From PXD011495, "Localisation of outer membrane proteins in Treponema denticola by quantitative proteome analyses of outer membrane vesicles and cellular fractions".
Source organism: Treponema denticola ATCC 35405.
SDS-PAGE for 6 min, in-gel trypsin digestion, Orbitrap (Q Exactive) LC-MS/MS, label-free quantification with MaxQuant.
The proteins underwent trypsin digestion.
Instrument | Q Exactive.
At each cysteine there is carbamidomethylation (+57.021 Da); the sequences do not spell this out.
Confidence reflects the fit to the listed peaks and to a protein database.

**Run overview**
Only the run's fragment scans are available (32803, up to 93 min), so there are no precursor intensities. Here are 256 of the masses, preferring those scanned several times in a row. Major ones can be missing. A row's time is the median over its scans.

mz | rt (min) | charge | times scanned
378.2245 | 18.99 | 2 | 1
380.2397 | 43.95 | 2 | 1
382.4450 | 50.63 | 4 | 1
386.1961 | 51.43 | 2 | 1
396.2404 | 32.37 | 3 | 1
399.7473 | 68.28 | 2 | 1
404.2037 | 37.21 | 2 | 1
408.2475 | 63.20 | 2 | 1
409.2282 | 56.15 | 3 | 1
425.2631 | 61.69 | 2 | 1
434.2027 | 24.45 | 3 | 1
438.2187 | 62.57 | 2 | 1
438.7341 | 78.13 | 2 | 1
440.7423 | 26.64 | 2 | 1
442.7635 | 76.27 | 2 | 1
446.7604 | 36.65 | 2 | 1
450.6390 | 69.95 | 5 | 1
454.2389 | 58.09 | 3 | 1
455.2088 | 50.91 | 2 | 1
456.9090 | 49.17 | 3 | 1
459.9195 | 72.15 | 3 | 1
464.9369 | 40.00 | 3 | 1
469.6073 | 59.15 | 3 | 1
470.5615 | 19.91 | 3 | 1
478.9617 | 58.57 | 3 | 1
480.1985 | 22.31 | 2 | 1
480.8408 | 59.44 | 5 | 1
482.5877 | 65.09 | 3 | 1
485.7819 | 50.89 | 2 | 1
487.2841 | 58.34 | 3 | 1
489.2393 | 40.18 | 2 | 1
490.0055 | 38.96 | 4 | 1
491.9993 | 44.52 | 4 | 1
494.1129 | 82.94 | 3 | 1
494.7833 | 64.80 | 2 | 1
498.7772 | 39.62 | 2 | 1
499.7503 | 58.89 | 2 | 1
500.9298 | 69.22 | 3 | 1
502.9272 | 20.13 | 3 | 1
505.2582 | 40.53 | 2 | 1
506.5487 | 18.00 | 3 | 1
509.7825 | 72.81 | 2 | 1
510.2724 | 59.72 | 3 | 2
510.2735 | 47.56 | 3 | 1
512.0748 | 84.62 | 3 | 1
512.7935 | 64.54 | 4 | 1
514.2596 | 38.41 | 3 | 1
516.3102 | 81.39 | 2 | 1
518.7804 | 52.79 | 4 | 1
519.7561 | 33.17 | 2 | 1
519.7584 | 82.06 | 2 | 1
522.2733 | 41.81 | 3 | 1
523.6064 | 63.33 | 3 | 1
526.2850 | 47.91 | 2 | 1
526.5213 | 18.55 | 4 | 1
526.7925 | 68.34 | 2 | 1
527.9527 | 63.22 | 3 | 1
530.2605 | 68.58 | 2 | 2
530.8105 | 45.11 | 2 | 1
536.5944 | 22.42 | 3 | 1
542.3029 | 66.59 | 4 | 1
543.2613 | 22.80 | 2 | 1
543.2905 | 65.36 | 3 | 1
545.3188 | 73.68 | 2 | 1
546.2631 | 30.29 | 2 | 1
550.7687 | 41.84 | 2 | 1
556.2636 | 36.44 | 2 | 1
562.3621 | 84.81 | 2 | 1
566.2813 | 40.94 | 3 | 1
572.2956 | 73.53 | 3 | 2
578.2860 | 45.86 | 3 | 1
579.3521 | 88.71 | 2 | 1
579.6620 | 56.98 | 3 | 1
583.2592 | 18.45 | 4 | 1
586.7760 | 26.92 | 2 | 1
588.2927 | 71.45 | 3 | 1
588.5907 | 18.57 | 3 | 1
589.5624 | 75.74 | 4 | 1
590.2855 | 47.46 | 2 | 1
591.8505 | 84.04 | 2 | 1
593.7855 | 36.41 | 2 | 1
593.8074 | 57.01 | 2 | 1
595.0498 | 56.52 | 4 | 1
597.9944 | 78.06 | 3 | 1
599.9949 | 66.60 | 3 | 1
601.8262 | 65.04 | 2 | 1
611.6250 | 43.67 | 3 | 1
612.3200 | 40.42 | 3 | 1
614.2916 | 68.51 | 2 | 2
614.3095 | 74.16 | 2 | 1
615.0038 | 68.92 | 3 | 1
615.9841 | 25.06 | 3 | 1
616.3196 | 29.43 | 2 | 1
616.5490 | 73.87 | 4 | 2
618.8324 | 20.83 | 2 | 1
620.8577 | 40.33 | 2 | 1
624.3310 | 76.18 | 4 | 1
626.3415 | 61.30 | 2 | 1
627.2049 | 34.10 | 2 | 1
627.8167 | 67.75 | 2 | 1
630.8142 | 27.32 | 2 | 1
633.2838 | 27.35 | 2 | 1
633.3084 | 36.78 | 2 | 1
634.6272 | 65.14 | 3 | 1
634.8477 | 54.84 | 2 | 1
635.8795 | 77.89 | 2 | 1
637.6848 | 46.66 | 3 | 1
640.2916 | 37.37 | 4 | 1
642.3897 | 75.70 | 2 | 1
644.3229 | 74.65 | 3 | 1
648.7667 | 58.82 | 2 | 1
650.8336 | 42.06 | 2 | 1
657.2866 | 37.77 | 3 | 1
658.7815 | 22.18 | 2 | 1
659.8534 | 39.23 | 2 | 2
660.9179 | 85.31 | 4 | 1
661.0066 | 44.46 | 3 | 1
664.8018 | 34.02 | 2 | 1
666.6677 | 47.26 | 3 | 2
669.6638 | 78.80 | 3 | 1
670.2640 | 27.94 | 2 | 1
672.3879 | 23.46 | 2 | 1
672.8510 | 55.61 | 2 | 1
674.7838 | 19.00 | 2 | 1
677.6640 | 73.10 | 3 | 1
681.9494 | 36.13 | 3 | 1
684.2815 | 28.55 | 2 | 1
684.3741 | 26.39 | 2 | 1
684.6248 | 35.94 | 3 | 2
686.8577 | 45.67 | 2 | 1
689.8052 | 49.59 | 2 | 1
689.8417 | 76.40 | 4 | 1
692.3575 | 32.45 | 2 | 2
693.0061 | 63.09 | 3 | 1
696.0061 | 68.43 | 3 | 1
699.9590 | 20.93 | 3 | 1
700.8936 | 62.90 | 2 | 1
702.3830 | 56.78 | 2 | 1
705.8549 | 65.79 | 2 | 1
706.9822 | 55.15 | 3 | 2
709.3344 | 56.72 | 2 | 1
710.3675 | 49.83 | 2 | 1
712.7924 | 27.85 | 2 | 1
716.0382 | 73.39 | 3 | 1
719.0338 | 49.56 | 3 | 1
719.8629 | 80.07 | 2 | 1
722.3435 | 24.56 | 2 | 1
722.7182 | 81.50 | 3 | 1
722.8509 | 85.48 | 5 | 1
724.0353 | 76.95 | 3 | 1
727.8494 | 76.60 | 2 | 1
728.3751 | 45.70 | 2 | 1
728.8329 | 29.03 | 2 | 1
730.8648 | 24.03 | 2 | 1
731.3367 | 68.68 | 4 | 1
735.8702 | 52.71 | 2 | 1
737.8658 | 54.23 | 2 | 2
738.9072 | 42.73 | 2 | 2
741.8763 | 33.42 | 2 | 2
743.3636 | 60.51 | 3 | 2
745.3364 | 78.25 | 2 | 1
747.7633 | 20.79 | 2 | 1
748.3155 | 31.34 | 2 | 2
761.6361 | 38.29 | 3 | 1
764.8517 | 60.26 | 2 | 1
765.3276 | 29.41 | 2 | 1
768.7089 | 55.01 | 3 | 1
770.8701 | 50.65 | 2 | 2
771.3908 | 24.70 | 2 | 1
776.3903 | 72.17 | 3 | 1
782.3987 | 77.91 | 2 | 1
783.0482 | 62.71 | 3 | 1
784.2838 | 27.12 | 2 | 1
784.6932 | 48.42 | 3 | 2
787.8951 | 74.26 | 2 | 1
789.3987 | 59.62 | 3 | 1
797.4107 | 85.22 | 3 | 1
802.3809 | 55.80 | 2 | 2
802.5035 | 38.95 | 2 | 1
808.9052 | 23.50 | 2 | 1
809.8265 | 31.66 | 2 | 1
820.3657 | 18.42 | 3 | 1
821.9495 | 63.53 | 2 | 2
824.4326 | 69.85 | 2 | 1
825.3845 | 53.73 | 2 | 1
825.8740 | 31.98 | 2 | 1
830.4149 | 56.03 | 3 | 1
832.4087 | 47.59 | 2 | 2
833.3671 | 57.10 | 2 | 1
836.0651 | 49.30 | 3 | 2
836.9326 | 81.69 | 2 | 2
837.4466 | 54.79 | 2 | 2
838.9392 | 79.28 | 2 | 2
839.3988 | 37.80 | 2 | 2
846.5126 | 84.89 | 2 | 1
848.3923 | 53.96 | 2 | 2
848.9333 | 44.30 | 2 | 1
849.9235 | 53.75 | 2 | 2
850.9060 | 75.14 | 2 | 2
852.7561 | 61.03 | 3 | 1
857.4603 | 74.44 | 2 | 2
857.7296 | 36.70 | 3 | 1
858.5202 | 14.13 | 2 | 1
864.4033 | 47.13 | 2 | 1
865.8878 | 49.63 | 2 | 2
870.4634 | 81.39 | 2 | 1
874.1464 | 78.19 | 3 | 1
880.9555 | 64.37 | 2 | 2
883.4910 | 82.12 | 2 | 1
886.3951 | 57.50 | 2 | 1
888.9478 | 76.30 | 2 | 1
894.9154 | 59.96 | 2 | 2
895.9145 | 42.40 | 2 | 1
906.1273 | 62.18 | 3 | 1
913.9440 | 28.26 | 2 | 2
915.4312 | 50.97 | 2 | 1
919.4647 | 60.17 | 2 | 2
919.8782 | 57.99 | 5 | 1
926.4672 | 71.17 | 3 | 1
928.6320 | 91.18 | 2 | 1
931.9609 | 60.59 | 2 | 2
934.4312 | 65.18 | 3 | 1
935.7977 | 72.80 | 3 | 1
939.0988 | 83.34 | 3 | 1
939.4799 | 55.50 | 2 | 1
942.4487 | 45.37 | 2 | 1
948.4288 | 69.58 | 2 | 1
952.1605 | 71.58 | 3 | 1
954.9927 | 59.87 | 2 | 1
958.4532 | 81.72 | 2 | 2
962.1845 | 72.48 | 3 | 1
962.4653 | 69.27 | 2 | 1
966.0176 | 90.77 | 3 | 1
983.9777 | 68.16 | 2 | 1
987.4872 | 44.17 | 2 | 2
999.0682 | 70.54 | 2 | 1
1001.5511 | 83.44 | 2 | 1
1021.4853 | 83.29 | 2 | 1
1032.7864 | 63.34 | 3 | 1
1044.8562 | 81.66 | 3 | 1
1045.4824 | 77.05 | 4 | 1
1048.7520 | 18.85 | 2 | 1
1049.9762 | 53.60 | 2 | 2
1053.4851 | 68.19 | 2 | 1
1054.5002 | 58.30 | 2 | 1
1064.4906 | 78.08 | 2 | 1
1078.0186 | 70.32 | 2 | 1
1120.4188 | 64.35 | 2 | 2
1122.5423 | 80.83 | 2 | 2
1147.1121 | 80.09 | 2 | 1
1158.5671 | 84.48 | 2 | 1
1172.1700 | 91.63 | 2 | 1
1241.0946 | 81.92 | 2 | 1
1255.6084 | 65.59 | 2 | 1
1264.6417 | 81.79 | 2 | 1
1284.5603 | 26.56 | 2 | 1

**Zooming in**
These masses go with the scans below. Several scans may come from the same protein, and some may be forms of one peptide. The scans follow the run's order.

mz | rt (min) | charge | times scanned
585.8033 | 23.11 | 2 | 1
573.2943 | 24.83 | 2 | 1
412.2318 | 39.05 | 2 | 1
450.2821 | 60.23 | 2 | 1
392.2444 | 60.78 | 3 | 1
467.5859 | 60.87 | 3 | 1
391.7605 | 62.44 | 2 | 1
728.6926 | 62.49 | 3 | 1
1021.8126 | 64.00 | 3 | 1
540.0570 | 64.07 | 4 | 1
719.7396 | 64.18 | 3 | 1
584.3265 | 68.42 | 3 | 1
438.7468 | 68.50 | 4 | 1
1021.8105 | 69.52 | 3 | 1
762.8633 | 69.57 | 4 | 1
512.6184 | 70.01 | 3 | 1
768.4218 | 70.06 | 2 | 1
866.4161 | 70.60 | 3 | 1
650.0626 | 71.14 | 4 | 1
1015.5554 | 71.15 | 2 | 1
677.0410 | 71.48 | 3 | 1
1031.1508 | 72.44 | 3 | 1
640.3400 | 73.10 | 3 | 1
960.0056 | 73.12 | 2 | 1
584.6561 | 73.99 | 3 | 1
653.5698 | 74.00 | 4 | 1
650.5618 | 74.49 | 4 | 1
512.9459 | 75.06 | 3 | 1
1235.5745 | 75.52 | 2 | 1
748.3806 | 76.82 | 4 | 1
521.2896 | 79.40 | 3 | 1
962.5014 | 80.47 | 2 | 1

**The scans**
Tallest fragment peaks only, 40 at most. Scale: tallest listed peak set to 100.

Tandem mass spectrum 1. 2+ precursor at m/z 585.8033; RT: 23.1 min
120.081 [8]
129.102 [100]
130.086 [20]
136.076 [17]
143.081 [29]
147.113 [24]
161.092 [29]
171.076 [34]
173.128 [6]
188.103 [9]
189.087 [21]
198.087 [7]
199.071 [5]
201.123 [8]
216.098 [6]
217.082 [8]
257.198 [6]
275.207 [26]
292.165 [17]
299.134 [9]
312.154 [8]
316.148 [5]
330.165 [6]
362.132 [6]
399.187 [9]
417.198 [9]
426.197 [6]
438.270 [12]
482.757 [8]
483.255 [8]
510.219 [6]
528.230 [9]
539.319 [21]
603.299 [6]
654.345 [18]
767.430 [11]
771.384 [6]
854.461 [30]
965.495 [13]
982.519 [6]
Ranked matches:
* STQSLDTYKK (almost certain, 99%)
From: TPR domain protein (TDE_1102, Q73NQ0)
Ion assignments: y1-18 129.10 | y1-17 130.09 | imm. Y 136.08 | y1 147.11 | a2 161.09 | b2-18 171.08 | internal-SL-28 173.13 | internal-QS-28 188.10 | b2 189.09 | internal-QS-18 198.09 | internal-DT-18 199.07 | internal-SL 201.12 | internal-QS 216.10 | internal-DT 217.08 | y2-18 257.20 | y2 275.21 | internal-YK 292.17 | b3-18 299.13 | internal-LDT-18 312.15 | internal-SLD 316.15 | internal-LDT 330.17 | internal-SLDT 417.20 | y3 438.27 | y8-18^2 482.76 | y8-17^2 483.26 | y4 539.32 | y5 654.35 | y6 767.43 | y7 854.46 | y8-17 965.50 | y8 982.52

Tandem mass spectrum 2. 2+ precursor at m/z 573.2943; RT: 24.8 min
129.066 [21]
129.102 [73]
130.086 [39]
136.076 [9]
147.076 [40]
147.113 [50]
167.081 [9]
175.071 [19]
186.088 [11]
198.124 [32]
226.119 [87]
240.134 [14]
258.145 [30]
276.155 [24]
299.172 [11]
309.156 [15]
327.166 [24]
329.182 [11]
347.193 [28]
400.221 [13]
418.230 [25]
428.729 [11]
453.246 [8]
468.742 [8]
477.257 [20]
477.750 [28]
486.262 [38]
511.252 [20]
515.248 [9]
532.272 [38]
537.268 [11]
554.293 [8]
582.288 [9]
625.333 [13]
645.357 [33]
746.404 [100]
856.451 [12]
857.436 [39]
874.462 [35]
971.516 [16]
Ranked matches:
* SSPQTLNAAEK (almost certain, 99%)
From: TPR domain protein (TDE_1102, Q73NQ0)
Ion assignments: y1-18 129.10 | y1-17 130.09 | a2 147.08 | y1 147.11 | b2 175.07 | internal-NA 186.09 | internal-PQ-28 198.12 | internal-PQ 226.12 | y2-18 258.15 | y2 276.16 | internal-LNA 299.17 | internal-PQT-18 309.16 | internal-PQT 327.17 | y3-18 329.18 | y3 347.19 | y4-18 400.22 | y4 418.23 | y8-18^2 428.73 | y9-18^2 477.26 | y9-17^2 477.75 | y9^2 486.26 | y5-17 515.25 | y5 532.27 | internal-PQTLN 554.29 | internal-PQTLNA 625.33 | y6 645.36 | y7 746.40 | y8-18 856.45 | y8-17 857.44 | y8 874.46 | y9 971.52

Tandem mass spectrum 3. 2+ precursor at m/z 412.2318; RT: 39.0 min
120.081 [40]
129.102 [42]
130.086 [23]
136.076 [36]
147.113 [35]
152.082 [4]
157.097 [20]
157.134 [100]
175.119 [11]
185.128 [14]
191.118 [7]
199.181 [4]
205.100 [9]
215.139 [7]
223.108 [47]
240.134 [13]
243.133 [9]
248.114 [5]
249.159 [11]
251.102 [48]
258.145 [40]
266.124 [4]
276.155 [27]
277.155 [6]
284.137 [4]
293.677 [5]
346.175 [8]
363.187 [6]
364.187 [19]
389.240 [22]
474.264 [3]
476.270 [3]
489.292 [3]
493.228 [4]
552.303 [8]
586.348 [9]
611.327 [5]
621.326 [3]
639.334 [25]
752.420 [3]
Ranked matches:
* ALSYLEK (almost certain, 98%)
From: TPR domain protein (TDE_1102, Q73NQ0)
Ion assignments: y1-18 129.10 | y1-17 130.09 | imm. Y 136.08 | y1 147.11 | a2 157.13 | b2 185.13 | internal-LE-28 215.14 | internal-SY-28 223.11 | internal-LE 243.13 | internal-YL-28 249.16 | internal-SY 251.10 | y2-18 258.15 | y2 276.16 | internal-YL 277.16 | internal-LSY-18 346.18 | internal-LSY 364.19 | y3 389.24 | internal-SYLE 493.23 | y4 552.30 | y5-18 621.33 | y5 639.33 | y6 752.42

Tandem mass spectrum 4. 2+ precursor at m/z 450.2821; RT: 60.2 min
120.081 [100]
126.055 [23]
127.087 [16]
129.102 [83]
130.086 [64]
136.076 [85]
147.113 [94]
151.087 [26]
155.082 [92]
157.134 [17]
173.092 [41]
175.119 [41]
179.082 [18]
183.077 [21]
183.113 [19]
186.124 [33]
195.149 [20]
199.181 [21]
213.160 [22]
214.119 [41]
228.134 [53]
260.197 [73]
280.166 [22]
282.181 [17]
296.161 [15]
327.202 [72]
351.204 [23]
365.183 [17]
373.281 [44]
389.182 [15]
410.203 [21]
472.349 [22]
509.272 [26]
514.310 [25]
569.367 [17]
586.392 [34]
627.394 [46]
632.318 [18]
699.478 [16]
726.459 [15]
Ranked matches:
* EALNVLLK (almost certain, 99%)
From: TPR domain protein (TDE_1102, Q73NQ0)
Ion assignments: y1-18 129.10 | y1-17 130.09 | y1 147.11 | a2 173.09 | b2-18 183.08 | y2 260.20 | b3-18 296.16 | internal-LNV 327.20 | y3 373.28 | b4-18 410.20 | y4 472.35 | b5-18 509.27 | y5-17 569.37 | y5 586.39 | y6 699.48

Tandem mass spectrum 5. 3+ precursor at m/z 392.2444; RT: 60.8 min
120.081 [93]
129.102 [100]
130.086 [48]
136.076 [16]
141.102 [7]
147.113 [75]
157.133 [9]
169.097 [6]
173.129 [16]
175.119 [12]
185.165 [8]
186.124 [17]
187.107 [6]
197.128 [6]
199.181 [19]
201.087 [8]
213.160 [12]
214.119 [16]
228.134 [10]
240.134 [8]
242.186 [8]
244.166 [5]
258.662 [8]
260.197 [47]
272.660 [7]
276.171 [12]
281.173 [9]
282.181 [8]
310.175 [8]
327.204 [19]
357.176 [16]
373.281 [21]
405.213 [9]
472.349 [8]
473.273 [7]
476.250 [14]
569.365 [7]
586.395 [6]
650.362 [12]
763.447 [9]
Compared with scan 4, this peptide measures about 275.16 Da heavier. Recurring here: that scan's y1, y2, y3, y4 and y5.
Ranked matches:
* FKEALNVLLK (almost certain, 99%)
From: TPR domain protein (TDE_1102, Q73NQ0)
Ion assignments: imm. F 120.08 | y1-18 129.10 | y1-17 130.09 | y1 147.11 | internal-VL-28 185.17 | internal-NV-28 186.12 | internal-EA 201.09 | internal-VL 213.16 | internal-NV 214.12 | internal-LN 228.13 | y2-18 242.19 | y2 260.20 | b2 276.17 | internal-LNV 327.20 | y3 373.28 | b3 405.21 | y4 472.35 | b4 476.25 | y5-17 569.37 | y5 586.40

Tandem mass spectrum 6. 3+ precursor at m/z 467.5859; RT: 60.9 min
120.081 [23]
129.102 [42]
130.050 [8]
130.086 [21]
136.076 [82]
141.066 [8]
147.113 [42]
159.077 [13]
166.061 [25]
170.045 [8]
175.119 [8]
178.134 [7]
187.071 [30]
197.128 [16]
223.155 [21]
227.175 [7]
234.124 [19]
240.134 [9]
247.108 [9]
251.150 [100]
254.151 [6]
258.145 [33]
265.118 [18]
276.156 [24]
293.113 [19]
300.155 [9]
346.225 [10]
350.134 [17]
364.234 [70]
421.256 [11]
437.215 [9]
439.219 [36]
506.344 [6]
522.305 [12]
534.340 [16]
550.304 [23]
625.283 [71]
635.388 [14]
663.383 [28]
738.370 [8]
Ranked matches:
* IHILGEIGEYEK (almost certain, 99%)
From: TPR domain protein (TDE_1102, Q73NQ0)
Ion assignments: y1-18 129.10 | y1-17 130.09 | imm. Y 136.08 | y1 147.11 | internal-GE-28 159.08 | internal-GE 187.07 | a2 223.16 | internal-IL 227.18 | b2 251.15 | y2-18 258.15 | internal-EY-28 265.12 | y2 276.16 | internal-EY 293.11 | internal-LGE 300.16 | b3-18 346.23 | internal-GEY 350.13 | b3 364.23 | internal-HILG 421.26 | y3 439.22 | a5 506.34 | b5 534.34 | y5 625.28 | a6 635.39 | b6 663.38 | y6 738.37

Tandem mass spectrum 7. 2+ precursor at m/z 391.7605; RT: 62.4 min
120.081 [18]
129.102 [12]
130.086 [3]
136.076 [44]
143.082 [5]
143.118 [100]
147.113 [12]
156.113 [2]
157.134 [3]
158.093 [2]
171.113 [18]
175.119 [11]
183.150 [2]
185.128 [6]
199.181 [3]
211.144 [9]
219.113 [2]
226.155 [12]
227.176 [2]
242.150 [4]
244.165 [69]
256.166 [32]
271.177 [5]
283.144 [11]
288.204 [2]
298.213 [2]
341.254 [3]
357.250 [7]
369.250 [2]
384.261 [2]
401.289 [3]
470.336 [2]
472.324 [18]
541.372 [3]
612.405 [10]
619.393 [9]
Ranked matches:
* GIAALLPK (almost certain, 99%)
From: TPR domain protein (TDE_1102, Q73NQ0)
Ion assignments: y1-18 129.10 | y1-17 130.09 | internal-AA 143.08 | a2 143.12 | y1 147.11 | internal-IA-28 157.13 | b2 171.11 | internal-LP-28 183.15 | internal-IA 185.13 | internal-LL-28 199.18 | internal-LP 211.14 | y2-18 226.16 | internal-LL 227.18 | b3 242.15 | y2 244.17 | internal-IAA 256.17 | internal-ALL 298.21 | y3 357.25 | internal-IAAL 369.25 | y4 470.34 | y5 541.37 | y6 612.41

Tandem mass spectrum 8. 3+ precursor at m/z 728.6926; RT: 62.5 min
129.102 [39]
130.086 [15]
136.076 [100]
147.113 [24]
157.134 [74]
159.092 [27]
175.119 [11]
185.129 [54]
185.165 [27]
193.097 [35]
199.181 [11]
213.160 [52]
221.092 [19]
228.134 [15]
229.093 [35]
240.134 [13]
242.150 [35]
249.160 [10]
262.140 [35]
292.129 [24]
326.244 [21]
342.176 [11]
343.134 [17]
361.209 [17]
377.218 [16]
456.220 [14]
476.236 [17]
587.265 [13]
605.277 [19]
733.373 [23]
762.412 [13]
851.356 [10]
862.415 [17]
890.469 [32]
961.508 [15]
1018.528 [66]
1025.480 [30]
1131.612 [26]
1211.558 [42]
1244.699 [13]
Ranked matches:
* IAGYLNNNIWYEKEDVDK (almost certain, 99%)
From: TPR domain protein (TDE_1102, Q73NQ0)
Ion assignments: y1-18 129.10 | y1-17 130.09 | imm. Y 136.08 | y1 147.11 | a2 157.13 | imm. W 159.09 | b2 185.13 | internal-GY-28 193.10 | internal-GY 221.09 | internal-LN 228.13 | internal-NN 229.09 | b3 242.15 | y2 262.14 | internal-AGY 292.13 | internal-LNN 342.18 | internal-NNN 343.13 | y3 361.21 | internal-LNNN 456.22 | y4 476.24 | y5-18 587.27 | y5 605.28 | y6 733.37 | y7 862.42 | y8 1025.48 | y9 1211.56
Likely also present: IVLLGAGASNTTIAR (2+), giving y1 175.12 | b2 213.16 | b3 326.24 | y7 762.41 | y9 890.47 | y10 961.51 | y11 1018.53 | y12 1131.61 | y13 1244.70

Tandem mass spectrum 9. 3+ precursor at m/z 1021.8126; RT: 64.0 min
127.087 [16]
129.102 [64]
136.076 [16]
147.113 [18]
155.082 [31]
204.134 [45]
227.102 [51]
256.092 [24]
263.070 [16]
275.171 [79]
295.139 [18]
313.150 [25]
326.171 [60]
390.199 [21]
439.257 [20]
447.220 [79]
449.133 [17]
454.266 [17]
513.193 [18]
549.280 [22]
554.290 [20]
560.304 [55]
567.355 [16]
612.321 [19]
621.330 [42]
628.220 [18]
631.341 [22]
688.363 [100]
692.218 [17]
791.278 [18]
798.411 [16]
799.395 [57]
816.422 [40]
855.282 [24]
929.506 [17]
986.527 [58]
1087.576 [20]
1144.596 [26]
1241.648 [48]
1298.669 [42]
Ranked matches:
* GGEDM(ox)ADYKPEVIDGTAGPGTGIQGALGDAGK (almost certain, 99%)
From: Glycine reductase complex selenoprotein GrdB2 (grdB-2, Q73KU8)
Ion assignments: internal-GP-28 127.09 | y1-18 129.10 | imm. Y 136.08 | y1 147.11 | internal-GP 155.08 | y2 204.13 | internal-PE 227.10 | internal-DM(ox) 263.07 | y3 275.17 | internal-GPGT 313.15 | internal-PEV 326.17 | y4 390.20 | internal-PEVI 439.26 | y5 447.22 | internal-GEDM(ox) 449.13 | internal-KPEV 454.27 | b6-64 513.19 | internal-PGTGIQ 554.29 | y6 560.30 | y14-18^2 612.32 | y14^2 621.33 | b7-64 628.22 | y7 631.34 | y8 688.36 | b7 692.22 | y9-18 798.41 | y9-17 799.40 | y9 816.42 | b8 855.28 | y10 929.51 | y11 986.53 | y12 1087.58 | y13 1144.60 | y14 1241.65 | y15 1298.67

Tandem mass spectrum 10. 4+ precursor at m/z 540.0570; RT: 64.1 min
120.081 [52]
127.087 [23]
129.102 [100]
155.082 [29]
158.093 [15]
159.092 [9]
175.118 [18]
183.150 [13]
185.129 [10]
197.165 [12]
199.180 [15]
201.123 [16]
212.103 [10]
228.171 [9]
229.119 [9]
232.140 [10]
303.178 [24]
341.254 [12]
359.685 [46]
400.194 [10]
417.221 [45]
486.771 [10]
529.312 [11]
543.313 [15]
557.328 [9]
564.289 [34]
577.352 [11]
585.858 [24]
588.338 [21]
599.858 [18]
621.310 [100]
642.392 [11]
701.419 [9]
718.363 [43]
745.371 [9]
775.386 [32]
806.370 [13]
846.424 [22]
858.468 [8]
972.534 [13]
Ranked matches:
* KVLTDTKADLLIAGPGFNAGR (almost certain, 99%)
From: Glycine reductase complex selenoprotein GrdB2 (grdB-2, Q73KU8)
Ion assignments: imm. F 120.08 | internal-GP-28 127.09 | internal-GP 155.08 | y1-17 158.09 | y1 175.12 | internal-IA 185.13 | internal-DL-28 201.12 | internal-GPG 212.10 | b2 228.17 | internal-DL 229.12 | y2 232.14 | y3 303.18 | b3 341.25 | y7^2 359.69 | y4-17 400.19 | y4 417.22 | b9^2 486.77 | b10^2 543.31 | b5 557.33 | y5 564.29 | b11^2 599.86 | y6 621.31 | y7 718.36 | y8 775.39 | y9 846.42 | b9 972.53

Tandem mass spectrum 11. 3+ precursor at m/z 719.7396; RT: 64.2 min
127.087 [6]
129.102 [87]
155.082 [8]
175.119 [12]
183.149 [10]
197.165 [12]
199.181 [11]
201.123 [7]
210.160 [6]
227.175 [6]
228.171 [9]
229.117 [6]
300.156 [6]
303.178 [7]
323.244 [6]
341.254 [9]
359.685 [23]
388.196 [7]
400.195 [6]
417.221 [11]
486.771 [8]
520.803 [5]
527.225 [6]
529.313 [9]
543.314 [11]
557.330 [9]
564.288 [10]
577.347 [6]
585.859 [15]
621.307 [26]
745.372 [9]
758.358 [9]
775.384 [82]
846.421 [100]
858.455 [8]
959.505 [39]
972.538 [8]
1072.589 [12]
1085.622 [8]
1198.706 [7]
The same neutral mass as scan 10, at another charge and at about the same time. Shared peaks include that scan's y1, y3, y4, y5, y6, y7^2, y8 and y9.
Ranked matches:
* KVLTDTKADLLIAGPGFNAGR (almost certain, 99%)
From: Glycine reductase complex selenoprotein GrdB2 (grdB-2, Q73KU8)
Ion assignments: internal-GP-28 127.09 | internal-GP 155.08 | y1 175.12 | internal-LL-28 199.18 | internal-DL-28 201.12 | b2-18 210.16 | internal-LL 227.18 | b2 228.17 | internal-DL 229.12 | internal-ADL 300.16 | y3 303.18 | b3-18 323.24 | b3 341.25 | y7^2 359.69 | y8^2 388.20 | y4-17 400.20 | y4 417.22 | b9^2 486.77 | b10^2 543.31 | b5 557.33 | y5 564.29 | y6 621.31 | y8-17 758.36 | y8 775.38 | y9 846.42 | y17^2 858.46 | y10 959.51 | b9 972.54 | y11 1072.59 | b10 1085.62 | b11 1198.71

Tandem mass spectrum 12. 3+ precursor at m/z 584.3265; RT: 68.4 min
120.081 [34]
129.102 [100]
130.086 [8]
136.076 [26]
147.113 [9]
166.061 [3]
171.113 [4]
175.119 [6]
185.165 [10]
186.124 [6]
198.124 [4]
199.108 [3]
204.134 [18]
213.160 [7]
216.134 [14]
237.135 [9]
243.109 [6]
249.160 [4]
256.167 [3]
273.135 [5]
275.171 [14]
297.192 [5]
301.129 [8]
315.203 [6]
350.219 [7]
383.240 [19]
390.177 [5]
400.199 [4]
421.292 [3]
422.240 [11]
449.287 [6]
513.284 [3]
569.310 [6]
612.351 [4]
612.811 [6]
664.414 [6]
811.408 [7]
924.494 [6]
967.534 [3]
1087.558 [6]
Ranked matches:
* SKVIVHYINQFFAGK (almost certain, 99%)
From: Glycine reductase complex selenoprotein GrdB2 (grdB-2, Q73KU8)
Ion assignments: imm. F 120.08 | y1-18 129.10 | y1-17 130.09 | imm. Y 136.08 | y1 147.11 | internal-VI-28 185.17 | y2-18 186.12 | b2-18 198.12 | b2-17 199.11 | y2 204.13 | internal-VI 213.16 | b2 216.13 | internal-VH 237.14 | internal-NQ 243.11 | internal-HY-28 273.14 | y3 275.17 | b3-18 297.19 | internal-HY 301.13 | b3 315.20 | internal-IVH 350.22 | internal-NQF 390.18 | internal-VHY 400.20 | y4 422.24 | internal-VIVH 449.29 | internal-IVHY 513.28 | y5 569.31 | y10^2 612.81 | b6 664.41 | y7 811.41 | y8 924.49 | y9 1087.56

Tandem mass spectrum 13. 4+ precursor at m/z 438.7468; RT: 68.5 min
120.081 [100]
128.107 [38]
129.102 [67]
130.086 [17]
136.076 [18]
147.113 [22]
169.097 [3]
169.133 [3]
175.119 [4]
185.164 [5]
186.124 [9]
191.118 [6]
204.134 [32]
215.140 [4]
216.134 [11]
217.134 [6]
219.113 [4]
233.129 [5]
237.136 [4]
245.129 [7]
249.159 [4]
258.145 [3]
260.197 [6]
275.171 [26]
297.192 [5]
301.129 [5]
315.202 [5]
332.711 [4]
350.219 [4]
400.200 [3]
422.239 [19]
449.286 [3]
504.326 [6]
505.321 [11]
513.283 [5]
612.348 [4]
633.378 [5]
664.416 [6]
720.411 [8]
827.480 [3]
Ranked matches:
* SKVIVHYINQFFAGK selected as M+1 (almost certain, 99%)
From: Glycine reductase complex selenoprotein GrdB2 (grdB-2, Q73KU8)
Ion assignments: imm. F 120.08 | y1-18 129.10 | y1-17 130.09 | imm. Y 136.08 | y1 147.11 | y2-18 186.12 | internal-FA-28 191.12 | y2 204.13 | b2 216.13 | internal-FA 219.11 | internal-VH 237.14 | y3-17 258.15 | y3 275.17 | b3-18 297.19 | internal-HY 301.13 | b3 315.20 | b6^2 332.71 | internal-IVH 350.22 | internal-VHY 400.20 | y4 422.24 | internal-VIVH 449.29 | internal-IVHY 513.28 | b6 664.42 | b7 827.48

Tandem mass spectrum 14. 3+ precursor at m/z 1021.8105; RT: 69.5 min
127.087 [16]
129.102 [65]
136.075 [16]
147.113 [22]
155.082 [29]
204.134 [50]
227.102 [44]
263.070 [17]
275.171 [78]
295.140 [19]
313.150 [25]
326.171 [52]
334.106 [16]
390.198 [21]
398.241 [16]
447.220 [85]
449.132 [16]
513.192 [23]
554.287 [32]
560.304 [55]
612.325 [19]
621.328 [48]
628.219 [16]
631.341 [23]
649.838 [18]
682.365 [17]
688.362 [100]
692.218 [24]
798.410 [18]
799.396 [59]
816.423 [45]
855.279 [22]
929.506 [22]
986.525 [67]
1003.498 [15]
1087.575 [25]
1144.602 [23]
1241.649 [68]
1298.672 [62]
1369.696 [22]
Same precursor as scan 9, but 6 min later. Shared peaks include that scan's y9, y10, y11, y12, y13, y14, y14^2 and y15.
Ranked matches:
* GGEDM(ox)ADYKPEVIDGTAGPGTGIQGALGDAGK (almost certain, 99%)
From: Glycine reductase complex selenoprotein GrdB2 (grdB-2, Q73KU8)
Ion assignments: internal-GP-28 127.09 | y1-18 129.10 | imm. Y 136.08 | y1 147.11 | internal-GP 155.08 | y2 204.13 | internal-PE 227.10 | internal-DM(ox) 263.07 | y3 275.17 | internal-GPGT 313.15 | internal-PEV 326.17 | internal-DM(ox)A 334.11 | y4 390.20 | y5 447.22 | internal-GEDM(ox) 449.13 | b6-64 513.19 | y6 560.30 | y14-18^2 612.33 | y14^2 621.33 | b7-64 628.22 | y7 631.34 | y15^2 649.84 | y8 688.36 | b7 692.22 | y9-18 798.41 | y9-17 799.40 | y9 816.42 | b8 855.28 | y10 929.51 | y11 986.53 | y12 1087.58 | y13 1144.60 | y14 1241.65 | y15 1298.67 | y16 1369.70

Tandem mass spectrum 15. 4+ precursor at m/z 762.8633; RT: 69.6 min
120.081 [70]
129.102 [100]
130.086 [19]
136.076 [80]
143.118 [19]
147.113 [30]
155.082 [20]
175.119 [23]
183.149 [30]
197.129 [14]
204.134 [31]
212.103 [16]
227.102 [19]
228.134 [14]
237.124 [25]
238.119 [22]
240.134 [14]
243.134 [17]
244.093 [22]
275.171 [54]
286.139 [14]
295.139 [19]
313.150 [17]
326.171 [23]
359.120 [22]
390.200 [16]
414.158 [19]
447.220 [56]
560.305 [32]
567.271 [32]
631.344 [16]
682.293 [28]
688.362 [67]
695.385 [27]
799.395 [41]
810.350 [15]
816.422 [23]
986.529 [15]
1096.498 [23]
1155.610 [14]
Ranked matches:
* GGEDMADYKPEVIDGTAGPGTGIQGALGDAGK selected as M+1 (highly likely, 90%)
From: Glycine reductase complex selenoprotein GrdB2 (grdB-2, Q73KU8)
Ion assignments: y1-18 129.10 | y1-17 130.09 | imm. Y 136.08 | y1 147.11 | internal-GP 155.08 | y2 204.13 | internal-GPG 212.10 | internal-PE 227.10 | b3 244.09 | y3 275.17 | internal-IDG 286.14 | internal-GPGT 313.15 | internal-PEV 326.17 | b4 359.12 | y4 390.20 | y5 447.22 | y6 560.31 | y7 631.34 | y8 688.36 | y9-17 799.40 | y9 816.42 | y11 986.53

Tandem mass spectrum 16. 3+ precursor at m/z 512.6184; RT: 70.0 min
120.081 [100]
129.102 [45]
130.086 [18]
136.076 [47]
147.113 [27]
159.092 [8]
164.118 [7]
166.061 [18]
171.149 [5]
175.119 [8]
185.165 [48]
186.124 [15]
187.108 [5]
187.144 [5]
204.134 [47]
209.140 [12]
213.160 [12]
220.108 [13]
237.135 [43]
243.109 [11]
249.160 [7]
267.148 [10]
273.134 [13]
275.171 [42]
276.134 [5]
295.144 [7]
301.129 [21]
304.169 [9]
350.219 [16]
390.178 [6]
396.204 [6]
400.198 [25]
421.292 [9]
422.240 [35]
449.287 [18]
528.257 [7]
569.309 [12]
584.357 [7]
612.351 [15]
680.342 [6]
Compared with scan 12, this peptide measures about 215.12 Da lighter. Recurring here: that scan's y1, y2, y3, y4 and y5. Shifted by that mass: that scan's b6 to 449.29 (b4 here).
Ranked matches:
* VIVHYINQFFAGK (almost certain, 99%)
From: Glycine reductase complex selenoprotein GrdB2 (grdB-2, Q73KU8)
Ion assignments: imm. F 120.08 | y1-18 129.10 | y1-17 130.09 | imm. Y 136.08 | y1 147.11 | a2 185.17 | y2-18 186.12 | y2-17 187.11 | y2 204.13 | internal-VH-28 209.14 | b2 213.16 | internal-VH 237.14 | internal-NQ 243.11 | internal-FF-28 267.15 | internal-HY-28 273.13 | y3 275.17 | internal-QF 276.13 | internal-FF 295.14 | internal-HY 301.13 | internal-IVH 350.22 | internal-NQF 390.18 | internal-VHY 400.20 | a4 421.29 | y4 422.24 | b4 449.29 | internal-HYIN 528.26 | y5 569.31 | a5 584.36 | b5 612.35 | y6-17 680.34

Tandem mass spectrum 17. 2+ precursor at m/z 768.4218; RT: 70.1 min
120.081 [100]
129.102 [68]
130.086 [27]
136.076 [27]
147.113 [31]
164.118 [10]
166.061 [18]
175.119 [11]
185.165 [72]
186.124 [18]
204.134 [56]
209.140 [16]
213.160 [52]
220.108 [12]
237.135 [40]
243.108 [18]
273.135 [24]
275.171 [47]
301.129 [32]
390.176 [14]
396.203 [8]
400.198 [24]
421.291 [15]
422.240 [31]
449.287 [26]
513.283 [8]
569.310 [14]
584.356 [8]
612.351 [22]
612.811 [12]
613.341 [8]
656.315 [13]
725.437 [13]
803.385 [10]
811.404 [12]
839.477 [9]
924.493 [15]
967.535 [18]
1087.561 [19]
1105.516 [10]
The same neutral mass as scan 16, in a different charge state and at about the same time. Shared peaks include that scan's b2, b4, b5, y1, y2, y3, y4 and y5.
Ranked matches:
* VIVHYINQFFAGK (almost certain, 99%)
From: Glycine reductase complex selenoprotein GrdB2 (grdB-2, Q73KU8)
Ion assignments: imm. F 120.08 | y1-18 129.10 | y1-17 130.09 | imm. Y 136.08 | y1 147.11 | a2 185.17 | y2-18 186.12 | y2 204.13 | internal-VH-28 209.14 | b2 213.16 | internal-VH 237.14 | internal-NQ 243.11 | internal-HY-28 273.14 | y3 275.17 | internal-HY 301.13 | internal-NQF 390.18 | internal-VHY 400.20 | a4 421.29 | y4 422.24 | b4 449.29 | internal-IVHY 513.28 | y5 569.31 | a5 584.36 | b5 612.35 | y10^2 612.81 | b6 725.44 | y7 811.40 | b7 839.48 | y8 924.49 | b8 967.54 | y9 1087.56

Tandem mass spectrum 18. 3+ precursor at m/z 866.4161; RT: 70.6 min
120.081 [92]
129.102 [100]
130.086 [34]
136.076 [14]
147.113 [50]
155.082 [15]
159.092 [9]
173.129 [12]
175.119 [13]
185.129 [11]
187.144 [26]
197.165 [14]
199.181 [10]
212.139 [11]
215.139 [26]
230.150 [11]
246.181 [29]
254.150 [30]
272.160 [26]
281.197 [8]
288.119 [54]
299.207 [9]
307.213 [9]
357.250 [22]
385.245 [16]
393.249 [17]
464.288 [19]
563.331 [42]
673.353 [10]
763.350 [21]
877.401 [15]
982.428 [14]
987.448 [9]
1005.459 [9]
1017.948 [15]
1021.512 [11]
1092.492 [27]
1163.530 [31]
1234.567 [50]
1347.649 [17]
Ranked matches:
* KTIICGDNFFNEHEEEAVAFVK (highly likely, 90%)
From: Glycine reductase complex selenoprotein GrdB2 (grdB-2, Q73KU8)
Ion assignments: imm. F 120.08 | y1-18 129.10 | y1-17 130.09 | y1 147.11 | b2-18 212.14 | b2 230.15 | y2 246.18 | y3 393.25 | y4 464.29 | b16^2 982.43 | b17^2 1017.95 | y9 1021.51

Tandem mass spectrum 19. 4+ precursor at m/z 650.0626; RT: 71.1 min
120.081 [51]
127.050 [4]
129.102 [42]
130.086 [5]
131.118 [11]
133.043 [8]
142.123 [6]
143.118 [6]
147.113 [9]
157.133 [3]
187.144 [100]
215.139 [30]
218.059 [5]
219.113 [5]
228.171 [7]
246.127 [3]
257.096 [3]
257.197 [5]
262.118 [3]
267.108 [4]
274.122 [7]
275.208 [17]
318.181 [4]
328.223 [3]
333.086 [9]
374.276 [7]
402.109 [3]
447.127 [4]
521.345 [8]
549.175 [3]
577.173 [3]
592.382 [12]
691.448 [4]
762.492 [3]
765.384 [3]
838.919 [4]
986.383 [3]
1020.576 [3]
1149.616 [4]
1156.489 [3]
Ranked matches:
* TIICGDNFFNEHEEEAVAFVKK (almost certain, 99%)
From: Glycine reductase complex selenoprotein GrdB2 (grdB-2, Q73KU8)
Ion assignments: imm. F 120.08 | y1-18 129.10 | y1-17 130.09 | imm. C(cam) 133.04 | y1 147.11 | a2 187.14 | b2 215.14 | internal-CG 218.06 | internal-AF 219.11 | internal-VK 228.17 | internal-IC-28 246.13 | y2-18 257.20 | internal-NF 262.12 | internal-EH 267.11 | internal-IC 274.12 | y2 275.21 | internal-VAF 318.18 | b3 328.22 | internal-CGD 333.09 | y3 374.28 | internal-CGDN 447.13 | y4 521.35 | y5 592.38 | y6 691.45 | y7 762.49 | y13^2 765.38 | y14^2 838.92 | y9 1020.58 | y10 1149.62

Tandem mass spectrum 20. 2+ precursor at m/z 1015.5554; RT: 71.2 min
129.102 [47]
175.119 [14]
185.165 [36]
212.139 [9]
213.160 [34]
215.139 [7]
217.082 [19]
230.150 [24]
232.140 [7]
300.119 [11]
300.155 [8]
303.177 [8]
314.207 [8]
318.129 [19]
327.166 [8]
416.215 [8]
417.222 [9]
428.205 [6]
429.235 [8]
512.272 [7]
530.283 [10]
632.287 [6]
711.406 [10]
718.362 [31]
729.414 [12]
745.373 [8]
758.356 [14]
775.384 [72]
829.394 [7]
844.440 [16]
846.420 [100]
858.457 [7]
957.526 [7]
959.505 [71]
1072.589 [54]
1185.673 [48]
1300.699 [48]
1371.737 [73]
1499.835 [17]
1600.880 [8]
Ranked matches:
* VLTDTKADLLIAGPGFNAGR selected as M+1 (almost certain, 99%)
From: Glycine reductase complex selenoprotein GrdB2 (grdB-2, Q73KU8)
Ion assignments: y1 175.12 | a2 185.17 | internal-TK-18 212.14 | b2 213.16 | internal-LT 215.14 | internal-TD 217.08 | internal-TK 230.15 | y2 232.14 | internal-TDT-18 300.12 | internal-ADL 300.16 | y3 303.18 | b3 314.21 | internal-TDT 318.13 | internal-DTKA 416.22 | y4 417.22 | b4 429.24 | b5-18 512.27 | b5 530.28 | b7-18 711.41 | y7 718.36 | b7 729.41 | y8-17 758.36 | y8 775.38 | y9-17 829.39 | b8 844.44 | y9 846.42 | y17^2 858.46 | b9 957.53 | y10 959.51 | y11 1072.59 | y12 1185.67 | y13 1300.70 | y14 1371.74 | y15 1499.84 | y16 1600.88

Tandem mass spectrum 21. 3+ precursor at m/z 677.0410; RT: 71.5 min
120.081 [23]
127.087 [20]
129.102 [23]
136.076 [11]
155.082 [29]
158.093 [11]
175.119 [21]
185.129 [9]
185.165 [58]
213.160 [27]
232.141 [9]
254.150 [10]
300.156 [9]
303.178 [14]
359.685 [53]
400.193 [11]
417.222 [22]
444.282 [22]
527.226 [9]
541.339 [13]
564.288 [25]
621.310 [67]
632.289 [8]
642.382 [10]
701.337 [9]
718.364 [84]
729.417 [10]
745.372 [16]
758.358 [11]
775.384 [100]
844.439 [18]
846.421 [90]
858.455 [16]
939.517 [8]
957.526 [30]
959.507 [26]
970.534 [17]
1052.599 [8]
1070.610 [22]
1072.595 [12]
Against scan 11, this peptide measures about 128.10 Da lighter. The peaks in common include scan 11's y5, y6, y7^2, y8, y9, y10, y11 and y17^2. Shifted by that mass: scan 11's b3 to 213.16 (b2 here), b9 to 844.44 (b8 here), b10 to 957.53 (b9 here), b11 to 1070.61 (b10 here).
Ranked matches:
* VLTDTKADLLIAGPGFNAGR (almost certain, 99%)
From: Glycine reductase complex selenoprotein GrdB2 (grdB-2, Q73KU8)
Ion assignments: imm. F 120.08 | internal-GP-28 127.09 | internal-GP 155.08 | y1-17 158.09 | y1 175.12 | internal-IA 185.13 | a2 185.17 | b2 213.16 | y2 232.14 | internal-ADL 300.16 | y3 303.18 | y7^2 359.69 | y4-17 400.19 | y4 417.22 | y5 564.29 | y6 621.31 | y7-17 701.34 | y7 718.36 | b7 729.42 | y8-17 758.36 | y8 775.38 | b8 844.44 | y9 846.42 | y17^2 858.46 | b9-18 939.52 | b9 957.53 | y10 959.51 | b10-18 1052.60 | b10 1070.61 | y11 1072.60

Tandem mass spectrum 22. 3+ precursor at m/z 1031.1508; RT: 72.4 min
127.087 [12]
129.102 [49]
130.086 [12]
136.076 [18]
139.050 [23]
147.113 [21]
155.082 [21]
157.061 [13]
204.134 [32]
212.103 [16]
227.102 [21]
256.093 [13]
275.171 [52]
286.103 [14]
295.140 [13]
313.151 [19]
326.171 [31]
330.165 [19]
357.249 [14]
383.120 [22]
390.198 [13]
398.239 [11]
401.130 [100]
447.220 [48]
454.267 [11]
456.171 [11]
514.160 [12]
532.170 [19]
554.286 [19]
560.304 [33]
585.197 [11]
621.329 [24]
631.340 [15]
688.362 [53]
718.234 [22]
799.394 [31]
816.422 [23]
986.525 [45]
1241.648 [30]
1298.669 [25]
Ranked matches: not identified

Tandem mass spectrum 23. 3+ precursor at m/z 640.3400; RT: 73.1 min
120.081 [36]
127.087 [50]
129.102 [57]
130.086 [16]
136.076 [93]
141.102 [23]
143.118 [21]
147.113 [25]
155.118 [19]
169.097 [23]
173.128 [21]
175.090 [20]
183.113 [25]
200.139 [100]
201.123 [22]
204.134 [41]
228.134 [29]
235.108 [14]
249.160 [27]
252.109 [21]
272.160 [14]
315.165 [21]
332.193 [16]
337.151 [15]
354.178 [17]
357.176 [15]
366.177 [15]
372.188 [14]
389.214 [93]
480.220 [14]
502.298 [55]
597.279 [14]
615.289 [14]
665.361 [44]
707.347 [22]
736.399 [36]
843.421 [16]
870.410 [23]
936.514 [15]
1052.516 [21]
Ranked matches:
* NIEVHNYLSLAYIGQGK (almost certain, 99%)
From: TPR domain protein (TDE_1102, Q73NQ0)
Ion assignments: y1-18 129.10 | y1-17 130.09 | imm. Y 136.08 | y1 147.11 | internal-LS-28 173.13 | internal-LS-18 183.11 | a2 200.14 | internal-LS 201.12 | y2 204.13 | b2 228.13 | internal-AY 235.11 | internal-HN 252.11 | internal-SLA 272.16 | y3-17 315.17 | y3 332.19 | b6^2 354.18 | b3 357.18 | internal-EVH 366.18 | y4-17 372.19 | y4 389.21 | internal-EVHN 480.22 | y5 502.30 | y6 665.36 | b6 707.35 | y7 736.40 | b7 870.41 | y9 936.51 | b9-18 1052.52

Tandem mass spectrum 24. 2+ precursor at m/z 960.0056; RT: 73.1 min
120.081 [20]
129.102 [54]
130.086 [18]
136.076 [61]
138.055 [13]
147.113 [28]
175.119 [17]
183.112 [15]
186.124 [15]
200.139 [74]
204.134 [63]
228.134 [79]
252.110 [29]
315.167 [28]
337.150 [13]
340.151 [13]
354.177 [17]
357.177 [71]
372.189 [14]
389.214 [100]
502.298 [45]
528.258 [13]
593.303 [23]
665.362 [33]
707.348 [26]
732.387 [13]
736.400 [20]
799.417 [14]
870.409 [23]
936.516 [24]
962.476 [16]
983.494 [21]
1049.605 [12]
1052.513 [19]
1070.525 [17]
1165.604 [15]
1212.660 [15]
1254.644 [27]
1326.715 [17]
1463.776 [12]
The same neutral mass as scan 23, at another charge and at about the same time. The peaks in common include scan 23's b7, y1, y2, y4, y5, y6, y7 and y9.
Ranked matches:
* NIEVHNYLSLAYIGQGK (almost certain, 99%)
From: TPR domain protein (TDE_1102, Q73NQ0)
Ion assignments: y1-18 129.10 | y1-17 130.09 | imm. Y 136.08 | y1 147.11 | y2-18 186.12 | a2 200.14 | y2 204.13 | b2 228.13 | internal-HN 252.11 | y3-17 315.17 | b3-17 340.15 | b3 357.18 | y4-17 372.19 | y4 389.21 | y5 502.30 | internal-HNYL 528.26 | b5 593.30 | y6 665.36 | b6 707.35 | y13^2 732.39 | y7 736.40 | b7 870.41 | y9 936.52 | b8 983.49 | y10 1049.61 | b9-18 1052.51 | b9 1070.53 | b10-18 1165.60 | y11 1212.66 | b11 1254.64 | y12 1326.72 | y13 1463.78

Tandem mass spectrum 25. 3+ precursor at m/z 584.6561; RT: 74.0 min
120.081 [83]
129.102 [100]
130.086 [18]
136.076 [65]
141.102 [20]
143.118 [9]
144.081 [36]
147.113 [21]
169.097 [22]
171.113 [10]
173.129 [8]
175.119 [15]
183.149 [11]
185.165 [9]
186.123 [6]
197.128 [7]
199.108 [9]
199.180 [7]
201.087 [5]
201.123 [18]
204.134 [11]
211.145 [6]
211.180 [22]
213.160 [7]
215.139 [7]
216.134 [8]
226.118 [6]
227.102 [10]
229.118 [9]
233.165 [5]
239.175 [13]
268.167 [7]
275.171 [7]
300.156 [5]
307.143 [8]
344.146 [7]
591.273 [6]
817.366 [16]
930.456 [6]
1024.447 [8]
Ranked matches:
* SKVIVHYIN(deam)QFFAGK (about even, 40%)
* SKVIVHYINQ(deam)FFAGK (less likely, 5%)
* SKVIVHYINQFFAGK selected as M+1 (less likely, 5%)
* other (about even, 50%)
From: Glycine reductase complex selenoprotein GrdB2 (grdB-2, Q73KU8), if the peptide is right
Ion assignments (top candidate): imm. F 120.08 | y1-18 129.10 | y1-17 130.09 | imm. Y 136.08 | y1 147.11 | y2-18 186.12 | b2-17 199.11 | y2 204.13 | b2 216.13 | y3 275.17

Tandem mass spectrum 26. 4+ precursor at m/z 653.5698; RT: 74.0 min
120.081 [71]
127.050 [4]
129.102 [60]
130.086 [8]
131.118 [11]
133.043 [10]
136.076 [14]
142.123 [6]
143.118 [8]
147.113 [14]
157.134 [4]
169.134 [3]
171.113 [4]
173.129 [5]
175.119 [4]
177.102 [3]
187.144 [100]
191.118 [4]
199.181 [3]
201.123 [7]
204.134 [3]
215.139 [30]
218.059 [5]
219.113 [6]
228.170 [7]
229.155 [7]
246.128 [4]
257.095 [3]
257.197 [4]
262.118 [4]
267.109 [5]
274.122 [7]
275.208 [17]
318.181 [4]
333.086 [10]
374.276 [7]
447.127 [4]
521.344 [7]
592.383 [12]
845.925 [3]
Ranked matches:
* TIICGDNFFNEHEE(me)EAVAFVKK (less likely, 10%)
* TIICGDNFFNE(me)HEEEAVAFVKK (less likely, 10%)
* TIICGDNFFNEHE(me)EEAVAFVKK (less likely, 10%)
* TIICGDNFFNEHEEE(me)AVAFVKK (less likely, 10%)
* other (about even, 60%)
From: Glycine reductase complex selenoprotein GrdB2 (grdB-2, Q73KU8), if the peptide is right
Ion assignments (top candidate): imm. F 120.08 | y1-18 129.10 | y1-17 130.09 | imm. C(cam) 133.04 | internal-AV-28 143.12 | y1 147.11 | internal-AV 171.11 | a2 187.14 | internal-AF-28 191.12 | b2 215.14 | internal-CG 218.06 | internal-AF 219.11 | internal-VK 228.17 | internal-IC-28 246.13 | y2-18 257.20 | internal-NF 262.12 | internal-EH 267.11 | internal-IC 274.12 | y2 275.21 | internal-VAF 318.18 | internal-CGD 333.09 | y3 374.28 | internal-CGDN 447.13 | y4 521.34 | y5 592.38 | y14^2 845.93

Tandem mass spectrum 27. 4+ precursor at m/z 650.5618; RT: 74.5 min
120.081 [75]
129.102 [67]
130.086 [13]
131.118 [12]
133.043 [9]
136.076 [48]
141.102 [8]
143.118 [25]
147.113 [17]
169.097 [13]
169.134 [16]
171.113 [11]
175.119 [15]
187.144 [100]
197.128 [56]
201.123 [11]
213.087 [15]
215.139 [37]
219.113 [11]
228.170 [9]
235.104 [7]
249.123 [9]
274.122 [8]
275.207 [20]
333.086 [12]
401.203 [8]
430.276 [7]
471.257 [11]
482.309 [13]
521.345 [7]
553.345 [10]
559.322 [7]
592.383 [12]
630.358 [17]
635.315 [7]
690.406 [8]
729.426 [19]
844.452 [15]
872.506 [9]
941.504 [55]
Ranked matches:
* TIICGDN(deam)FFNEHEEEAVAFVKK selected as M+1 (less likely, 30%)
* TIICGDNFFN(deam)EHEEEAVAFVKK selected as M+1 (less likely, 25%)
* other (about even, 45%)
From: Glycine reductase complex selenoprotein GrdB2 (grdB-2, Q73KU8), if the peptide is right
Ion assignments (top candidate): imm. F 120.08 | y1-18 129.10 | y1-17 130.09 | imm. C(cam) 133.04 | internal-AV-28 143.12 | y1 147.11 | internal-AV 171.11 | a2 187.14 | b2-18 197.13 | b2 215.14 | internal-AF 219.11 | internal-VK 228.17 | internal-IC 274.12 | y2 275.21 | internal-CGD 333.09 | y4 521.35 | y5 592.38

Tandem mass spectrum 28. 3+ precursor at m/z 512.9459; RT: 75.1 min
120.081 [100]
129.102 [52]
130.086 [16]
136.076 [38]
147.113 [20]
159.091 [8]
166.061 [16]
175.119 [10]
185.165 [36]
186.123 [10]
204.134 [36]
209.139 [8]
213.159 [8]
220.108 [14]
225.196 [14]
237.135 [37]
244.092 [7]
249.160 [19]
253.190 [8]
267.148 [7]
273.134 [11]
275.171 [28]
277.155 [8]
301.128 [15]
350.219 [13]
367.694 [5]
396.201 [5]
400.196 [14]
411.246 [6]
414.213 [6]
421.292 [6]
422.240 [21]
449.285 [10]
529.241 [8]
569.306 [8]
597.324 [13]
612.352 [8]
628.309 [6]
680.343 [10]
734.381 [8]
Compared with scan 16, this peptide measures about 0.98 Da heavier. Recurring here: scan 16's b2, b4, b5, y1, y2, y3, y4 and y5.
Ranked matches:
* VIVHYIN(deam)QFFAGK (highly likely, 85%)
* VIVHYINQ(deam)FFAGK (less likely, 10%)
From: Glycine reductase complex selenoprotein GrdB2 (grdB-2, Q73KU8)
Ion assignments (top candidate): imm. F 120.08 | y1-18 129.10 | y1-17 130.09 | imm. Y 136.08 | y1 147.11 | a2 185.17 | y2-18 186.12 | y2 204.13 | internal-VH-28 209.14 | b2 213.16 | internal-VH 237.14 | internal-N(deam)Q 244.09 | internal-YI-28 249.16 | internal-HY-28 273.13 | y3 275.17 | internal-YI 277.16 | internal-HY 301.13 | internal-IVH 350.22 | internal-VHY 400.20 | internal-HYI 414.21 | a4 421.29 | y4 422.24 | b4 449.29 | internal-HYIN(deam) 529.24 | y5 569.31 | b5 612.35 | y6-17 680.34

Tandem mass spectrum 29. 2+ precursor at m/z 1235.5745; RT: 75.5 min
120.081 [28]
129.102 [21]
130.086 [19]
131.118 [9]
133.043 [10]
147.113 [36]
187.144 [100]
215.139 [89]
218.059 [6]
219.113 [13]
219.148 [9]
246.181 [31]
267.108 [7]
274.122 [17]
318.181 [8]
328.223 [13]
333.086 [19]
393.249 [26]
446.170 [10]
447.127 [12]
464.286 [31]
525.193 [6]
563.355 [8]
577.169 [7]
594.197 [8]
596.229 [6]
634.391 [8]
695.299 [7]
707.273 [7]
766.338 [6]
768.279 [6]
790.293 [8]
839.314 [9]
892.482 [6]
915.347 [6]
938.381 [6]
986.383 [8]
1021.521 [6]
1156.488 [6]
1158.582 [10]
Ranked matches:
* TIICGDNFFNEHEEEAVAFVK selected as M+1 (almost certain, 98%)
From: Glycine reductase complex selenoprotein GrdB2 (grdB-2, Q73KU8)
Ion assignments: imm. F 120.08 | y1-18 129.10 | y1-17 130.09 | imm. C(cam) 133.04 | y1 147.11 | a2 187.14 | b2 215.14 | internal-CG 218.06 | internal-AF 219.11 | y2 246.18 | internal-EH 267.11 | internal-IC 274.12 | internal-VAF 318.18 | b3 328.22 | internal-CGD 333.09 | y3 393.25 | internal-ICGD 446.17 | internal-CGDN 447.13 | y4 464.29 | internal-EHEE 525.19 | y5 563.36 | y6 634.39 | y8 892.48 | y9 1021.52 | y10 1158.58

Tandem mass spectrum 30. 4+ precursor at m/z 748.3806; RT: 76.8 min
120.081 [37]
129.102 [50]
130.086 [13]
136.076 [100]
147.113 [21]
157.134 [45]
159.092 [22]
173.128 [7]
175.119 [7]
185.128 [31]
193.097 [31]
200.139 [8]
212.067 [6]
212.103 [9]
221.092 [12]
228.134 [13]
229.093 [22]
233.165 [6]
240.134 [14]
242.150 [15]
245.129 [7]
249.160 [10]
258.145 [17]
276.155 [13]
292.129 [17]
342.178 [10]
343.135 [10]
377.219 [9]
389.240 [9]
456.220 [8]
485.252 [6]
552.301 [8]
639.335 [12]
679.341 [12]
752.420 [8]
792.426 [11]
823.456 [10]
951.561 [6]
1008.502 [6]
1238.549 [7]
Ranked matches:
* IAGYLNNNIWYEKEDVDKALSYLEK selected as M+2 (more likely than not, 75%)
* other (less likely, 25%)
From: TPR domain protein (TDE_1102, Q73NQ0), if the peptide is right
Ion assignments: y1-18 129.10 | y1-17 130.09 | imm. Y 136.08 | y1 147.11 | a2 157.13 | imm. W 159.09 | b2 185.13 | internal-GY-28 193.10 | internal-KA 200.14 | internal-GY 221.09 | internal-LN 228.13 | internal-NN 229.09 | b3 242.15 | y2-18 258.15 | y2 276.16 | internal-AGY 292.13 | internal-LNN 342.18 | internal-NNN 343.14 | y3 389.24 | internal-LNNN 456.22 | y4 552.30 | y5 639.34 | y6 752.42 | y7 823.46 | y16^2 1008.50

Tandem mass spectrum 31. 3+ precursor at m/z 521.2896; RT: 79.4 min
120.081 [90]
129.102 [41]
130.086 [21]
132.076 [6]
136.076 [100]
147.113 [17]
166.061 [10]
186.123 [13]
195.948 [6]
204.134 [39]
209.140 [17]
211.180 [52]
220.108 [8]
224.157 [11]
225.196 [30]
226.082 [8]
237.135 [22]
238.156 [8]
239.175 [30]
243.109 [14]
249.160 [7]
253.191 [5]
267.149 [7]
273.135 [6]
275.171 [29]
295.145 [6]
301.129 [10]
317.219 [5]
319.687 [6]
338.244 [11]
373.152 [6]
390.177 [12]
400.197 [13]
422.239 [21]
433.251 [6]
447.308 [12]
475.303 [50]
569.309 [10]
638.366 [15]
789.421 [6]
Compared with scan 16, the neutral mass is about 26.01 Da heavier. Recurring here: scan 16's y1, y2, y3, y4 and y5. Shifted by that mass: scan 16's b2 to 239.18, b4 to 475.30, b5 to 638.37.
Ranked matches:
* (+26)-VIVHYINQFFAGK (highly likely, 90%)
From: Glycine reductase complex selenoprotein GrdB2 (grdB-2, Q73KU8)
Ion assignments: imm. F 120.08 | y1-18 129.10 | y1-17 130.09 | imm. Y 136.08 | y1 147.11 | y2-18 186.12 | y2 204.13 | internal-VH-28 209.14 | a2 211.18 | internal-VH 237.14 | b4^2 238.16 | b2 239.18 | internal-NQ 243.11 | internal-FF-28 267.15 | internal-HY-28 273.14 | y3 275.17 | internal-FF 295.15 | internal-HY 301.13 | b5^2 319.69 | b3 338.24 | internal-NQF 390.18 | internal-VHY 400.20 | y4 422.24 | b7^2 433.25 | a4 447.31 | b4 475.30 | y5 569.31 | b5 638.37

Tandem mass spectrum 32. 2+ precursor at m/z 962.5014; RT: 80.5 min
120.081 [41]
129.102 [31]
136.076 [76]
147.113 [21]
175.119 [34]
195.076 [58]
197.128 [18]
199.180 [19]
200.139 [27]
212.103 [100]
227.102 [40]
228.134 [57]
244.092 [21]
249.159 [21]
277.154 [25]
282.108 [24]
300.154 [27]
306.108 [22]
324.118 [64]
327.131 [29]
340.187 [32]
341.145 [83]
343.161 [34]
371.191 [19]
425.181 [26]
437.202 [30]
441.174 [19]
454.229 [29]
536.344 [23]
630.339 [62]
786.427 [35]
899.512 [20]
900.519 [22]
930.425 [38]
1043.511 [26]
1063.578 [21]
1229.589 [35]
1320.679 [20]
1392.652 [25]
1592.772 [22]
Ranked matches:
* NPELYIAYFNYYLLK (highly likely, 90%)
From: TPR domain protein (TDE_1102, Q73NQ0)
Ion assignments: imm. F 120.08 | y1-18 129.10 | imm. Y 136.08 | y1 147.11 | b2-17 195.08 | b2 212.10 | b3-17 324.12 | internal-PEL 340.19 | b3 341.15 | internal-YFN 425.18 | b4-17 437.20 | internal-NYY 441.17 | b4 454.23 | y4 536.34

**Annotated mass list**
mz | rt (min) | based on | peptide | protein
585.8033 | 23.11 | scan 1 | STQSLDTYKK | TPR domain protein (Q73NQ0)
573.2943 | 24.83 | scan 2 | SSPQTLNAAEK | TPR domain protein (Q73NQ0)
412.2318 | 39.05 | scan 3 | ALSYLEK | TPR domain protein (Q73NQ0)
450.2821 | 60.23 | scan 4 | EALNVLLK | TPR domain protein (Q73NQ0)
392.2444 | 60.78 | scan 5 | FKEALNVLLK | TPR domain protein (Q73NQ0)
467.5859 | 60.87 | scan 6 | IHILGEIGEYEK | TPR domain protein (Q73NQ0)
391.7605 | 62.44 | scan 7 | GIAALLPK | TPR domain protein (Q73NQ0)
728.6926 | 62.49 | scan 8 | IAGYLNNNIWYEKEDVDK | TPR domain protein (Q73NQ0)
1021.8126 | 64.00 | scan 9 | GGEDM(ox)ADYKPEVIDGTAGPGTGIQGALGDAGK | grdB-2
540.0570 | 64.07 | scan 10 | KVLTDTKADLLIAGPGFNAGR | grdB-2
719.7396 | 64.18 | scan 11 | KVLTDTKADLLIAGPGFNAGR | grdB-2
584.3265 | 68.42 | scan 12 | SKVIVHYINQFFAGK | grdB-2
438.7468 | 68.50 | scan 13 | SKVIVHYINQFFAGK selected as M+1 | grdB-2
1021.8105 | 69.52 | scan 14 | GGEDM(ox)ADYKPEVIDGTAGPGTGIQGALGDAGK | grdB-2
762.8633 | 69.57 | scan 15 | GGEDMADYKPEVIDGTAGPGTGIQGALGDAGK selected as M+1 | grdB-2
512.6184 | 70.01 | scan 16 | VIVHYINQFFAGK | grdB-2
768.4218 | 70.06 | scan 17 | VIVHYINQFFAGK | grdB-2
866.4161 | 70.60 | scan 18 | KTIICGDNFFNEHEEEAVAFVK | grdB-2
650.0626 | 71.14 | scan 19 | TIICGDNFFNEHEEEAVAFVKK | grdB-2
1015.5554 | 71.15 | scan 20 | VLTDTKADLLIAGPGFNAGR selected as M+1 | grdB-2
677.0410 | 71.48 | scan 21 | VLTDTKADLLIAGPGFNAGR | grdB-2
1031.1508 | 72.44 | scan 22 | not assigned | -
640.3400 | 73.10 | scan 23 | NIEVHNYLSLAYIGQGK | TPR domain protein (Q73NQ0)
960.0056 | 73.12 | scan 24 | NIEVHNYLSLAYIGQGK | TPR domain protein (Q73NQ0)
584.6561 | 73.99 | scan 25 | SKVIVHYIN(deam)QFFAGK (only a guess) | grdB-2, if the peptide is right
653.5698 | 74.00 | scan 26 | TIICGDNFFNEHEE(me)EAVAFVKK (only a guess) | grdB-2, if the peptide is right
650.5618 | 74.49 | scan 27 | TIICGDN(deam)FFNEHEEEAVAFVKK selected as M+1 (only a guess) | grdB-2, if the peptide is right
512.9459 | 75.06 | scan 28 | VIVHYIN(deam)QFFAGK (site uncertain) | grdB-2
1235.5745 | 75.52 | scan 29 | TIICGDNFFNEHEEEAVAFVK selected as M+1 | grdB-2
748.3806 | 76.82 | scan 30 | IAGYLNNNIWYEKEDVDKALSYLEK selected as M+2 (uncertain) | TPR domain protein (Q73NQ0), if the peptide is right
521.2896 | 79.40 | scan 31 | (+26)-VIVHYINQFFAGK | grdB-2
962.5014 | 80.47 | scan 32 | NPELYIAYFNYYLLK | TPR domain protein (Q73NQ0)

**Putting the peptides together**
- Scans 1, 2, 3, 4, 5, 6, 7, 8, 23, 24 and 32: 10 peptides of TPR domain protein (TDE_1102, Q73NQ0). These scans cover residues 36-43, 51-65, 69-78, 94-118, 134-145, 196-206 and 218-244 of its 303 residues. Scan 30 may belong here too.
- Scans 9, 10, 11, 12, 13, 14, 15, 16, 17, 18, 19, 20, 21, 28, 29 and 31: 8 peptides of Glycine reductase complex selenoprotein GrdB2 (grdB-2, Q73KU8). These scans cover residues 2-48 and 51-93 of its 431 residues. Scans 25, 26 and 27 may belong here too.